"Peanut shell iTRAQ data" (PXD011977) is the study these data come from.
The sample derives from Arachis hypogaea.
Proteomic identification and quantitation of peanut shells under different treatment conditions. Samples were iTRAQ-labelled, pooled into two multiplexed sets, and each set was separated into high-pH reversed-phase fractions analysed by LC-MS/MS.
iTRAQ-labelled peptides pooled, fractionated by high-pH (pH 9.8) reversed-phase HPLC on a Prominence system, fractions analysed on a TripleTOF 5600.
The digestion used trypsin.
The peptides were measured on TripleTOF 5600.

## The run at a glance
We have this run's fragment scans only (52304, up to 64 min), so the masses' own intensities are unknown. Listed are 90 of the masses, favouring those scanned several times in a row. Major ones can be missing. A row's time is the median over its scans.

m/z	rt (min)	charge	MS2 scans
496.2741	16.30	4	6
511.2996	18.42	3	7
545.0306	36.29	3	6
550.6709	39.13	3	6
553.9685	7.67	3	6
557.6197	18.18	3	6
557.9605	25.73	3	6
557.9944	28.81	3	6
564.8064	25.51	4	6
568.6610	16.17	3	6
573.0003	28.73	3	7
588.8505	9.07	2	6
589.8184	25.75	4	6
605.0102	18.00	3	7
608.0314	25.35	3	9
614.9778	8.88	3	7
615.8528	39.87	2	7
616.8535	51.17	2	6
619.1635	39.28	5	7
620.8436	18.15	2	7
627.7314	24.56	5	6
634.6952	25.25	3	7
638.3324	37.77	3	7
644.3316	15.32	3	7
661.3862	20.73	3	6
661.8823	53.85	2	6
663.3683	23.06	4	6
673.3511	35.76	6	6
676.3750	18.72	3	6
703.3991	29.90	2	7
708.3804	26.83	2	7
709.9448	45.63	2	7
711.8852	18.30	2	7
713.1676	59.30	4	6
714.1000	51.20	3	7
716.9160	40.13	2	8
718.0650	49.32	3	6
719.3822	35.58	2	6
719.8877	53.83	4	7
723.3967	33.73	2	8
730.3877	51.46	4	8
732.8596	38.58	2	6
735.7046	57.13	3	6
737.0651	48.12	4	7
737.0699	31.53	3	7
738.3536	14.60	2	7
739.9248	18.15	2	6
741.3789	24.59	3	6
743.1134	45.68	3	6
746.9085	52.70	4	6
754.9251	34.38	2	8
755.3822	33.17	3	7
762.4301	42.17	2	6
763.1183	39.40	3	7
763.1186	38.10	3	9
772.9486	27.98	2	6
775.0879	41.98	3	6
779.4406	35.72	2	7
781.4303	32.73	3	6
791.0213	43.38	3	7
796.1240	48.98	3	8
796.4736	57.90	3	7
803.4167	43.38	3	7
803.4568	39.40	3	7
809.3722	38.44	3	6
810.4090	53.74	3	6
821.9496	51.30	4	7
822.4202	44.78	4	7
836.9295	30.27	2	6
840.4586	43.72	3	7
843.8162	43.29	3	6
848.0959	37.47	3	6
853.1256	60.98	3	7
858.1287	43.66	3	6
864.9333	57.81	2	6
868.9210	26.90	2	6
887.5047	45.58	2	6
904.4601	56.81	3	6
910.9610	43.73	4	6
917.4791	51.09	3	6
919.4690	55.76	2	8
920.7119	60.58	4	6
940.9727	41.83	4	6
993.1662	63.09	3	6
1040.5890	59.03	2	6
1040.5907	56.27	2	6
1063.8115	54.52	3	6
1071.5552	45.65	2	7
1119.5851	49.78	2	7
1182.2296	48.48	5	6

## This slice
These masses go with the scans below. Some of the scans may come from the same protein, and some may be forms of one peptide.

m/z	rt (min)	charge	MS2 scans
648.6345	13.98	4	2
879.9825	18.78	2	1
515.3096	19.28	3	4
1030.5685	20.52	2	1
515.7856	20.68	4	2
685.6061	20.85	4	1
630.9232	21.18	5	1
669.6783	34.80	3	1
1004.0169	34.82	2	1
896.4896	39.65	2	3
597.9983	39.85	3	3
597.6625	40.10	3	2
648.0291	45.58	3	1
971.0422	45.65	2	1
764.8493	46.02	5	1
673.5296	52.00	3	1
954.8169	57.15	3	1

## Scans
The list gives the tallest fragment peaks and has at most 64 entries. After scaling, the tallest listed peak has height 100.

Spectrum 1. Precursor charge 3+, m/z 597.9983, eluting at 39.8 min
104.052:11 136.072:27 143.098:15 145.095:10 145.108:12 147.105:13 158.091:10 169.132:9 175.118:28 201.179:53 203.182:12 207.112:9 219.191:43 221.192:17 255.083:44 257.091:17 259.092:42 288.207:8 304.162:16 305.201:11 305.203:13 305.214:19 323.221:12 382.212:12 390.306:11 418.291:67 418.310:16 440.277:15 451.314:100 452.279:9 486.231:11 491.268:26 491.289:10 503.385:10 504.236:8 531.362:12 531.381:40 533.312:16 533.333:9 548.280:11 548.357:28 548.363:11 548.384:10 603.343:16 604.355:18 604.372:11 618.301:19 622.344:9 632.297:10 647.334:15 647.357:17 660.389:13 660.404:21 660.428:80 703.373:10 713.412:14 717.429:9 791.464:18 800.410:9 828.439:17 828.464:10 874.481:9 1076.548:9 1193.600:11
Best hit: (itraq8)-LLEMTADDFK(itraq8) as its M+1 isotope
Match confidence: 99%
Lower-ranked matches: none found
Source protein: Insulin-degrading enzyme-like 1, peroxisomal (Ahy_B06g080261, A0A444YHM6)
Peak labels:
mz,ion
104.052,immonium M
305.214,cleaved tag
390.306,a1
418.291,b1
451.314,y1
503.385,a2
531.381,b2
660.428,b3
713.412,y3
791.464,b4
828.439,y4
1193.600,b8

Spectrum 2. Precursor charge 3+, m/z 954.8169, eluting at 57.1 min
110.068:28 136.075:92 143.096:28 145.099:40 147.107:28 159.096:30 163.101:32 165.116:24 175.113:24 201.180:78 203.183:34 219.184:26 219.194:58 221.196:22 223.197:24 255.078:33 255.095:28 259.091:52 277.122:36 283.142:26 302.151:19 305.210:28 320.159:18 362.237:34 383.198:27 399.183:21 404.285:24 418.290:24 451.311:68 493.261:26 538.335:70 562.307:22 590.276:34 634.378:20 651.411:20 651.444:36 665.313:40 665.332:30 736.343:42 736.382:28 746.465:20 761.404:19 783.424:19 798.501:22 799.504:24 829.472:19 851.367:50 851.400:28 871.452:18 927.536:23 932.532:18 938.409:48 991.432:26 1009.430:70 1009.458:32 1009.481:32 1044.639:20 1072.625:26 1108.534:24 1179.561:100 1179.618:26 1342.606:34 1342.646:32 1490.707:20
Best hit: unassigned

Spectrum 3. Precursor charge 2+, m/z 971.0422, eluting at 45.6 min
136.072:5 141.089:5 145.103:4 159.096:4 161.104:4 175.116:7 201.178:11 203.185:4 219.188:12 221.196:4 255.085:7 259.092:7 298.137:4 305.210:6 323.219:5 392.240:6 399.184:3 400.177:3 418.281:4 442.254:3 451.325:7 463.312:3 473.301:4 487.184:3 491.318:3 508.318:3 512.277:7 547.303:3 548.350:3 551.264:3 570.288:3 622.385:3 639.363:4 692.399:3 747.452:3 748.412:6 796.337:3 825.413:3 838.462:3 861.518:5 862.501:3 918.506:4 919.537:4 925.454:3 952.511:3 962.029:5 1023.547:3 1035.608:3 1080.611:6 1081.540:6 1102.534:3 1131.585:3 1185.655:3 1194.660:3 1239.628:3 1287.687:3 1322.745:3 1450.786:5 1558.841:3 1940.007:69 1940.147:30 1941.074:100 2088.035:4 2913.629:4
Best hit: (itraq8)-SVEQLGYITVLMQR
Match confidence: 90%
Lower-ranked matches: none found
Source protein: Insulin-degrading enzyme-like 1, peroxisomal (Ahy_B06g080261, A0A444YHM6)
Peak labels:
mz,ion
136.072,immonium Y
175.116,y1
305.210,cleaved tag
392.240,b1
463.312,a2
473.301,b2-H2O
491.318,b2
512.277,y8²⁺
547.303,y4
748.412,b4
918.506,b6
962.029,precursor-H2O²⁺
1023.547,y8
1194.660,b8
1450.786,y12

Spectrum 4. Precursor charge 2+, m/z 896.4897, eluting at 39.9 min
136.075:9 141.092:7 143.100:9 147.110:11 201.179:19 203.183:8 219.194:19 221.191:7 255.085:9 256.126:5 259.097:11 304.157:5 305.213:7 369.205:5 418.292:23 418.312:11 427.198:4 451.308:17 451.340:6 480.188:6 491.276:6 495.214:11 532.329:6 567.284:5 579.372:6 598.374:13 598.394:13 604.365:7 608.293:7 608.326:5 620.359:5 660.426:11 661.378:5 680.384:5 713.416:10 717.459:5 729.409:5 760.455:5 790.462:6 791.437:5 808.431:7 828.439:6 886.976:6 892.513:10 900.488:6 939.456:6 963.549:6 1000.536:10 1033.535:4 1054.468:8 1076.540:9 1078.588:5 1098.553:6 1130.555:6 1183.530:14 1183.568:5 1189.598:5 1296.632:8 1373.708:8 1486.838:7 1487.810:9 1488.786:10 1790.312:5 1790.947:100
Best hit: (itraq8)-LLEMTADDFK(itraq8) as its M+1 isotope
Match confidence: 99%
Lower-ranked matches: none found
Source protein: Insulin-degrading enzyme-like 1, peroxisomal (Ahy_B06g080261, A0A444YHM6)
Peak labels:
mz,ion
305.213,cleaved tag
418.292,b1
598.394,y2
660.426,b3
713.416,y3
828.439,y4
886.976,precursor-H2O²⁺
892.513,b5
963.549,b6
1000.536,y6
1078.588,b7
1373.708,y9

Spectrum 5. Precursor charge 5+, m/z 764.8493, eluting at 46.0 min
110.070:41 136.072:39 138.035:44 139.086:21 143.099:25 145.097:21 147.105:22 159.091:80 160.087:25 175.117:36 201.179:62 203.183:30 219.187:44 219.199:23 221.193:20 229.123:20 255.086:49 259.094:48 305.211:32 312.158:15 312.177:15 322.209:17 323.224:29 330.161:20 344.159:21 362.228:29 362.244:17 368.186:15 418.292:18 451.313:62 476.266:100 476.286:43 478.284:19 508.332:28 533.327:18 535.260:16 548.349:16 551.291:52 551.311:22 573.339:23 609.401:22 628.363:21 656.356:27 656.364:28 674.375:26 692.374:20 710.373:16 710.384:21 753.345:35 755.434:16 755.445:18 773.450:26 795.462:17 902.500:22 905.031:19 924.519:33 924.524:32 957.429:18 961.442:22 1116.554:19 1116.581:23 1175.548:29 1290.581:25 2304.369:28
Best hit: (itraq8)-GPNHLTPEILK(itraq8)PDVIAPGVNILAGWTGK(itraq8)
Match confidence: 90%
Lower-ranked matches: none found
Source protein: Subtilisin-like protease SBT1.4 (Ahy_B09g095895, A0A444XH30)
Peak labels:
mz,ion
110.070,immonium H
159.091,immonium W
305.211,cleaved tag
362.228,b1
451.313,y1
508.332,y2
573.339,b3
674.375,b13³⁺
692.374,b4-H2O
710.384,b4
795.462,y4
905.031,b11²⁺
924.519,b6
2304.369,b16

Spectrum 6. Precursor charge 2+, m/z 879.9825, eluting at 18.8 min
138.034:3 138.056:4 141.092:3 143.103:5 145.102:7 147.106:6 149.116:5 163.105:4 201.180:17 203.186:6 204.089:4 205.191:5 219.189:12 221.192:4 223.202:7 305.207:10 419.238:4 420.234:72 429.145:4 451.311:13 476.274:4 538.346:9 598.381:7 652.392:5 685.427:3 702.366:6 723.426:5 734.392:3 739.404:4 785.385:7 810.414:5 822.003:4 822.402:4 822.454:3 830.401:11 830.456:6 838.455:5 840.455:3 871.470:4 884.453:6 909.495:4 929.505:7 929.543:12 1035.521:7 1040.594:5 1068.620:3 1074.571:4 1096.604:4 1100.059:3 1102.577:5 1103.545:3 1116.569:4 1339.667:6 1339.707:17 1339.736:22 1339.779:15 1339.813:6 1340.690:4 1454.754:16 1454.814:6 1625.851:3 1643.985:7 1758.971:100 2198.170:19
Best hit: (itraq8)-DPGQQPFSFK(itraq8)
Match confidence: 99%
Lower-ranked matches: none found
Source protein: peptidylprolyl isomerase (Ahy_A10g050846, A0A445BAK9)
Peak labels:
mz,ion
420.234,b1
451.311,y1
598.381,y2
685.427,y3
702.366,b4
871.470,precursor-NH3²⁺
929.543,y5
1074.571,b7
1339.736,y9

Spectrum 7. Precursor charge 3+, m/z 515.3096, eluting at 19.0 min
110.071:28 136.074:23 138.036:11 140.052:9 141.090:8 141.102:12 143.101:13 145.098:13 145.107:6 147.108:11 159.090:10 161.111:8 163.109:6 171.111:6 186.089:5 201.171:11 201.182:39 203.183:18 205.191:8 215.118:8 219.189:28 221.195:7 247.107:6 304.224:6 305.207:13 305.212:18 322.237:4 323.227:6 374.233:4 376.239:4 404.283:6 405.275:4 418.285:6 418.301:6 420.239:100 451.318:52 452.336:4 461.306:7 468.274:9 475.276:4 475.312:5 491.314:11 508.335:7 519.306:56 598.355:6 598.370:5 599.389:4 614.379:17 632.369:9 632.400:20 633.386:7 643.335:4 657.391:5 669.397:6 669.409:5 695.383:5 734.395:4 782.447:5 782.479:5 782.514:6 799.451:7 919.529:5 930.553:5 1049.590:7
Best hit: (itraq8)-DVILGQYK(itraq8)
Match confidence: 99%
Lower-ranked matches: none found
Source protein: Glucose-6-phosphate 1-dehydrogenase (Ahy_A06g027291, A0A445CN56)
Peak labels:
mz,ion
136.074,immonium Y
305.212,cleaved tag
420.239,b1
451.318,y1
491.314,a2
519.306,b2
614.379,y2
799.451,y4
930.553,b6

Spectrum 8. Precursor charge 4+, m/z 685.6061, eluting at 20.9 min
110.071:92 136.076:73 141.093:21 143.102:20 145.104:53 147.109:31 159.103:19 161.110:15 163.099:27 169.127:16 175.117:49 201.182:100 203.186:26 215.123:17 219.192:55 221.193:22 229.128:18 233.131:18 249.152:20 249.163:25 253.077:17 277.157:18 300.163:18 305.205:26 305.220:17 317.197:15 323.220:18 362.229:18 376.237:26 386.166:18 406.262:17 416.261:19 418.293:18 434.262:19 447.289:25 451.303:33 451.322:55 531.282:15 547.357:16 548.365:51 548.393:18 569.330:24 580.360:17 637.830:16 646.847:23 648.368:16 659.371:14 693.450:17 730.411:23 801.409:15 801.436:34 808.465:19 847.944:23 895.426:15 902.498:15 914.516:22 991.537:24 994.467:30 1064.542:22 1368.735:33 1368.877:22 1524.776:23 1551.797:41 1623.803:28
Best hit: VK(itraq8)ADRDESSPYAAMLAAQDVAAR
Match confidence: 70%
Lower-ranked matches: anything else (confidence 30%)
Source protein: 40S ribosomal protein S14 (Ahy_B03g062102, A0A444ZT52), if the peptide is right
Peak labels:
mz,ion
136.076,immonium Y
159.103,y3²⁺
175.117,y1
229.128,y2-NH3
300.163,y3-NH3
317.197,y3
386.166,internal AAQD
416.261,y4
531.282,y5
637.830,b9-H2O²⁺
646.847,b9²⁺
801.409,y8
847.944,b13²⁺
914.516,y9
1623.803,b12

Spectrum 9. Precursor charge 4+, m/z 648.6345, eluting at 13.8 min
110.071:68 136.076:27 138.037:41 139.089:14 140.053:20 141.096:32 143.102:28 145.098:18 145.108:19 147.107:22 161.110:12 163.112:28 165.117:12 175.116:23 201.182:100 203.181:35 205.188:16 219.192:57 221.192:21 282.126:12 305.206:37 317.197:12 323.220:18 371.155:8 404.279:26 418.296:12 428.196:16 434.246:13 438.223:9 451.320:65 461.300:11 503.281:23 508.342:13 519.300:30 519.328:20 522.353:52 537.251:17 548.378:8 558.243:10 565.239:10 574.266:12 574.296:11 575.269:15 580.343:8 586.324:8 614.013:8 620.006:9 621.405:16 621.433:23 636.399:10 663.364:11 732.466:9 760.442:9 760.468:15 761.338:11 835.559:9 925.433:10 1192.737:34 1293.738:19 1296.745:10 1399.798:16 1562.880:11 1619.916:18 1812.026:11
Best hit: (itraq8)-VDQLK(itraq8)PGTN(deam)GHTLVAK(itraq8)
Match confidence: 90%
Lower-ranked matches: none found
Source protein: Single-stranded DNA binding protein Ssb-like OB fold domain-containing protein (Ahy_B03g063185, A0A444ZWE5)
Peak labels:
mz,ion
110.071,immonium H
371.155,internal PGTN(deam)
404.279,b1
451.320,y1
519.300,b2
522.353,y2
586.324,b11³⁺
620.006,b12³⁺
621.433,y3
636.399,b6-H2O²⁺
760.442,b4
835.559,y5
1192.737,b5
1399.798,y11
1562.880,b9
1619.916,b10

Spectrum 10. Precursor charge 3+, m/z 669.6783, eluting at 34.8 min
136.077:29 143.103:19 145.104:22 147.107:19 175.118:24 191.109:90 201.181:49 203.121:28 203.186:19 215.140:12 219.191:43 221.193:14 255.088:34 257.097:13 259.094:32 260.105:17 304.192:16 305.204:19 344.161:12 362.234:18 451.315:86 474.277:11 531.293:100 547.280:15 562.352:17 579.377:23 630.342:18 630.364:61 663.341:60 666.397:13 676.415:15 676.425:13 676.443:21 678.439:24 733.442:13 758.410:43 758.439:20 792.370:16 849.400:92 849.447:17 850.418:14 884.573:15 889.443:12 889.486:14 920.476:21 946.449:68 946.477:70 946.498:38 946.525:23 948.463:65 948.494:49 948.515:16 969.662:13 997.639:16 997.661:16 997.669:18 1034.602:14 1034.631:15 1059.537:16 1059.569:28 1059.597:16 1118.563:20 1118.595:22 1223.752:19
Best hit: (itraq8)-GWDEGVLGMQVGEVAR
Match confidence: 99%
Lower-ranked matches: none found
Source protein: peptidylprolyl isomerase (Ahy_A10g050846, A0A445BAK9)
Peak labels:
mz,ion
175.118,y1
362.234,b1
531.293,y5
630.364,y6
663.341,b3
758.410,y7
792.370,b4
849.400,b5
889.443,y8
920.476,a6
946.477,y9
948.463,b6
1059.569,y10
1118.563,b8

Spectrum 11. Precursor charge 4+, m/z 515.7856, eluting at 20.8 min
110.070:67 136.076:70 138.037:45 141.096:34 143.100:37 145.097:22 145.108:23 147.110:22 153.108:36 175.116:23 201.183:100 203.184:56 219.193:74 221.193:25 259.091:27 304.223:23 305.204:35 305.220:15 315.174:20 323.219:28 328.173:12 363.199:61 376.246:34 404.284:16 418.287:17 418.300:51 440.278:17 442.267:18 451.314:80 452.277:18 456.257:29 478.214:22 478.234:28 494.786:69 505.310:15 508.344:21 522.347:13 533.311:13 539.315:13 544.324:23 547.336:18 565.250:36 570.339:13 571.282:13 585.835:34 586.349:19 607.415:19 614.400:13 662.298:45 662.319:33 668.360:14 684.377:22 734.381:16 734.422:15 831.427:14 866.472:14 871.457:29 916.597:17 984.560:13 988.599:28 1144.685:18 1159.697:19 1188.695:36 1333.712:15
Best hit: (itraq8)-IGRIEDVTPIPSDSTR
Match confidence: 99%
Lower-ranked matches: none found
Source protein: 40S ribosomal protein S14 (Ahy_B03g062102, A0A444ZT52)
Peak labels:
mz,ion
175.116,y1
363.199,y3
418.300,b1
456.257,internal GRIE
478.234,y4
494.786,b6²⁺
544.324,b7²⁺
565.250,y5
585.835,b8-H2O²⁺
614.400,b3-NH3
662.319,y6
1188.695,b8

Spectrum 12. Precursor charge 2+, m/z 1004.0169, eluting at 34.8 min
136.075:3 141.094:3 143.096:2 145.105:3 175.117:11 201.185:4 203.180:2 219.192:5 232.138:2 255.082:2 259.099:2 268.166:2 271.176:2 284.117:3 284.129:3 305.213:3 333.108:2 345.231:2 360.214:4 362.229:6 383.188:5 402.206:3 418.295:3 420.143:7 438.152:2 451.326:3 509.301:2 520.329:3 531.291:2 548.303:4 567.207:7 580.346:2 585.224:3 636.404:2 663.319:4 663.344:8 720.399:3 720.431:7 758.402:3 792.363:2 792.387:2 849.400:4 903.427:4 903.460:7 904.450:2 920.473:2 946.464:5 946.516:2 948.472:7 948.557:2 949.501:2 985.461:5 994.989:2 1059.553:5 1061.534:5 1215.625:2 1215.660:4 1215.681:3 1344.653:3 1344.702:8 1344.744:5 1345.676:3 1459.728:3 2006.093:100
The same neutral mass as scan 10, at another charge and at about the same time. Recurring here: that scan's b4, b5, b6, y1, y5, y7, y9 and y10.
Best hit: (itraq8)-GWDEGVLGMQVGEVAR
Match confidence: 99%
Lower-ranked matches: none found
Source protein: peptidylprolyl isomerase (Ahy_A10g050846, A0A445BAK9)
Peak labels:
mz,ion
175.117,y1
305.213,cleaved tag
345.231,y3
362.229,b1
531.291,y5
548.303,b2
663.344,b3
758.402,y7
792.387,b4
849.400,b5
920.473,a6
946.464,y9
948.472,b6
1059.553,y10
1215.660,y12
1344.702,y13
1459.728,y14

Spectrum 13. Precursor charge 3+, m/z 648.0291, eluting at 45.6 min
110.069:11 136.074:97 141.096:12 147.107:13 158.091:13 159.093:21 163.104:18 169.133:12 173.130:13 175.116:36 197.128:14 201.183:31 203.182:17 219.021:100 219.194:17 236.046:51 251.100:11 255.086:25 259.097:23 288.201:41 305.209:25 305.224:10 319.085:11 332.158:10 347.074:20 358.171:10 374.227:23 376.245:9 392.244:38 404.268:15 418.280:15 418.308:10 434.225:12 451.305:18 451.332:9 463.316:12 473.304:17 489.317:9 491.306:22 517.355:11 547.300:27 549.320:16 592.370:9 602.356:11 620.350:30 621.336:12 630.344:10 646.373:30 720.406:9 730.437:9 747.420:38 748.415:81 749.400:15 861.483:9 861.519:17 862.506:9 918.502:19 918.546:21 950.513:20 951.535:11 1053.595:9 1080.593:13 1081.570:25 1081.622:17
Best hit: (itraq8)-SVEQLGYITVLMQR as its M+1 isotope
Match confidence: 99%
Lower-ranked matches: none found
Source protein: Insulin-degrading enzyme-like 1, peroxisomal (Ahy_B06g080261, A0A444YHM6)
Peak labels:
mz,ion
136.074,immonium Y
158.091,y1-NH3
175.116,y1
305.209,cleaved tag
392.244,b1
434.225,y3
463.316,a2
473.304,b2-H2O
491.306,b2
547.300,y4
592.370,a3
602.356,b3-H2O
620.350,b3
646.373,y5
747.420,y6
748.415,b4
861.483,b5
918.502,b6
1080.593,y9
1081.570,b7

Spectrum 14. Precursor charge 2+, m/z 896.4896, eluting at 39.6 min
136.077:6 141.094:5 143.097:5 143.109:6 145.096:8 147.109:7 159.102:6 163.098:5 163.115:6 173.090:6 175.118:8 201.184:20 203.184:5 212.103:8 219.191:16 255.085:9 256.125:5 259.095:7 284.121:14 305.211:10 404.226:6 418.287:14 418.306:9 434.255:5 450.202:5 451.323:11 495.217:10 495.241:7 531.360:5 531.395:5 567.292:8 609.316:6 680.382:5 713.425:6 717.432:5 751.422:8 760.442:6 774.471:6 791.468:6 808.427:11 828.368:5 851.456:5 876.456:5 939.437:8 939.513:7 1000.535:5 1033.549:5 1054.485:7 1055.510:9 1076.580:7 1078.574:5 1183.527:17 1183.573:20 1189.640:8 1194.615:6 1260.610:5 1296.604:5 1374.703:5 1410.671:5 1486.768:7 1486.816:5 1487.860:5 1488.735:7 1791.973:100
Best hit: (itraq8)-LLEMTADDFK(itraq8) as its M+1 isotope
Match confidence: 50%
Lower-ranked matches: anything else (confidence 50%)
Source protein: Insulin-degrading enzyme-like 1, peroxisomal (Ahy_B06g080261, A0A444YHM6), if the peptide is right
Peak labels:
mz,ion
418.306,b1
451.323,y1
531.395,b2
713.425,y3
791.468,b4
1000.535,y6
1078.574,b7
1260.610,y8

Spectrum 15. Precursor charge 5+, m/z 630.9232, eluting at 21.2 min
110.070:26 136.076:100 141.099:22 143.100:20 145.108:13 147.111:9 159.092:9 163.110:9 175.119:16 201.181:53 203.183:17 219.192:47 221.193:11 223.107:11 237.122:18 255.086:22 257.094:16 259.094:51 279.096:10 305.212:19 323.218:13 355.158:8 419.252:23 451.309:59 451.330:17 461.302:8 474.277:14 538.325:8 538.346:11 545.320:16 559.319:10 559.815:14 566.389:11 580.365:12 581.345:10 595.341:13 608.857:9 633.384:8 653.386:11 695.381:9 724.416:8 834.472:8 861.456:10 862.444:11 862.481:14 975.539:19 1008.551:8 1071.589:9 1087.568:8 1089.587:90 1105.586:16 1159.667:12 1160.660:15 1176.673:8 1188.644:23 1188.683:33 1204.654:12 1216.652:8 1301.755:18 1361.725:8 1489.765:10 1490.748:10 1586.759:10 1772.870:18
Best hit: (itraq8)-NFEGHTDRVEPWYGTNYSIEK(itraq8)
Match confidence: 25%
Lower-ranked matches: anything else (confidence 75%)
Source protein: Insulin-degrading enzyme-like 1, peroxisomal (Ahy_B06g080261, A0A444YHM6), if the peptide is right
Peak labels:
mz,ion
110.070,immonium H
136.076,immonium Y
159.092,immonium W
305.212,cleaved tag
419.252,b1
538.325,a2
580.365,y2
1586.759,b11
1772.870,b12

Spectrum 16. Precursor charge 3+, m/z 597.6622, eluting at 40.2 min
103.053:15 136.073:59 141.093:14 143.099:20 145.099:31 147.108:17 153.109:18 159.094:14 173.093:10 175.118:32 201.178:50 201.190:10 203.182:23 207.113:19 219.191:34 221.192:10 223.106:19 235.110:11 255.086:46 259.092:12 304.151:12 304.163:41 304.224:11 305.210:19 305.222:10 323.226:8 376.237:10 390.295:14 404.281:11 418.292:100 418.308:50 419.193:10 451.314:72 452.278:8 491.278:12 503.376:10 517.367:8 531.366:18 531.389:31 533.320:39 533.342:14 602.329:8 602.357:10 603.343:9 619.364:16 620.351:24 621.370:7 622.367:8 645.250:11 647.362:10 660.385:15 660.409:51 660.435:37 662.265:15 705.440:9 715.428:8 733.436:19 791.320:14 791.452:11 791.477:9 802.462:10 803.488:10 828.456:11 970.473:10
Best hit: (itraq8)-LLEMTADDFK(itraq8)
Match confidence: 99%
Lower-ranked matches: none found
Source protein: Insulin-degrading enzyme-like 1, peroxisomal (Ahy_B06g080261, A0A444YHM6)
Peak labels:
mz,ion
390.295,a1
418.292,b1
451.314,y1
503.376,a2
531.389,b2
660.435,b3
791.452,b4
828.456,y4

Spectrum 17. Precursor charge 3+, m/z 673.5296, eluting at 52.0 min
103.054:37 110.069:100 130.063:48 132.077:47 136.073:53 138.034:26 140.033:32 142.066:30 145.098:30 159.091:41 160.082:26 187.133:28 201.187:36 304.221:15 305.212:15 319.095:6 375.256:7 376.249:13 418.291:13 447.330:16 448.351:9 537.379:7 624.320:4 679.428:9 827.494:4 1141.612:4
Best hit: no confident match

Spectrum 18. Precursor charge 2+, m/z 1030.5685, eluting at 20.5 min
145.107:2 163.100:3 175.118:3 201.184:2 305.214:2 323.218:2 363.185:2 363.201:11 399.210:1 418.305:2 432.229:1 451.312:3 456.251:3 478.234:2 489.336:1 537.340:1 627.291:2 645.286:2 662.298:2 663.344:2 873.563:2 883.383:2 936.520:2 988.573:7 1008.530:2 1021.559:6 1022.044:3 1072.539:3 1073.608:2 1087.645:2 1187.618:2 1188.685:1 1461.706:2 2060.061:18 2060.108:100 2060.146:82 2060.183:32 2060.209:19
The same neutral mass as scan 11, in a different charge state and at about the same time. Shared peaks include that scan's b1, b8, y1, y3 and y4.
Best hit: (itraq8)-IGRIEDVTPIPSDSTR
Match confidence: 90%
Lower-ranked matches: none found
Source protein: 40S ribosomal protein S14 (Ahy_B03g062102, A0A444ZT52)
Peak labels:
mz,ion
175.118,y1
305.214,cleaved tag
363.201,y3
418.305,b1
478.234,y4
645.286,y6-NH3
662.298,y6
873.563,b5
988.573,b6
1021.559,precursor-H2O²⁺
1022.044,precursor-NH3²⁺
1087.645,b7
1188.685,b8
2060.146,precursor

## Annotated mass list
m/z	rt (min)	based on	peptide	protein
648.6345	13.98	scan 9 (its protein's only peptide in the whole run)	(itraq8)-VDQLK(itraq8)PGTN(deam)GHTLVAK(itraq8)	Single-stranded DNA binding protein Ssb-like OB fold domain-containing protein (A0A444ZWE5) (rests on one peptide)
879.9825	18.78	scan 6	(itraq8)-DPGQQPFSFK(itraq8)	peptidylprolyl isomerase (A0A445BAK9)
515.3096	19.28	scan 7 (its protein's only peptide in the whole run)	(itraq8)-DVILGQYK(itraq8)	Glucose-6-phosphate 1-dehydrogenase (A0A445CN56) (rests on one peptide)
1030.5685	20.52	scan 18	(itraq8)-IGRIEDVTPIPSDSTR	40S ribosomal protein S14 (A0A444ZT52)
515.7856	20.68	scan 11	(itraq8)-IGRIEDVTPIPSDSTR	40S ribosomal protein S14 (A0A444ZT52)
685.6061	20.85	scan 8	VK(itraq8)ADRDESSPYAAMLAAQDVAAR (uncertain)	40S ribosomal protein S14 (A0A444ZT52), if the peptide is right
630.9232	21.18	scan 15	(itraq8)-NFEGHTDRVEPWYGTNYSIEK(itraq8) (only a guess)	Insulin-degrading enzyme-like 1, peroxisomal (A0A444YHM6), if the peptide is right
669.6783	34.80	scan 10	(itraq8)-GWDEGVLGMQVGEVAR	peptidylprolyl isomerase (A0A445BAK9)
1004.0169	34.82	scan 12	(itraq8)-GWDEGVLGMQVGEVAR	peptidylprolyl isomerase (A0A445BAK9)
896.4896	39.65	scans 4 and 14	(itraq8)-LLEMTADDFK(itraq8) as its M+1 isotope	Insulin-degrading enzyme-like 1, peroxisomal (A0A444YHM6)
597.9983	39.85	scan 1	(itraq8)-LLEMTADDFK(itraq8) as its M+1 isotope	Insulin-degrading enzyme-like 1, peroxisomal (A0A444YHM6)
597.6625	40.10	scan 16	(itraq8)-LLEMTADDFK(itraq8)	Insulin-degrading enzyme-like 1, peroxisomal (A0A444YHM6)
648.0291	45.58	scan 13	(itraq8)-SVEQLGYITVLMQR as its M+1 isotope	Insulin-degrading enzyme-like 1, peroxisomal (A0A444YHM6)
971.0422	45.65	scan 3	(itraq8)-SVEQLGYITVLMQR	Insulin-degrading enzyme-like 1, peroxisomal (A0A444YHM6)
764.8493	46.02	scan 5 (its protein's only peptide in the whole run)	(itraq8)-GPNHLTPEILK(itraq8)PDVIAPGVNILAGWTGK(itraq8)	Subtilisin-like protease SBT1.4 (A0A444XH30) (rests on one peptide)
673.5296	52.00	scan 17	unknown	-
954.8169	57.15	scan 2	unknown	-

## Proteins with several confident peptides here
- Scans 1, 3, 4, 13 and 16: 2 peptides of Insulin-degrading enzyme-like 1, peroxisomal (Ahy_B06g080261, A0A444YHM6). These scans cover residues 785-798 and 835-844 of its 965 residues. Scans 14 and 15 may belong here too.
- Scans 6, 10 and 12: 2 peptides of peptidylprolyl isomerase (Ahy_A10g050846, A0A445BAK9). These scans cover residues 44-53 and 62-77 of its 112 residues.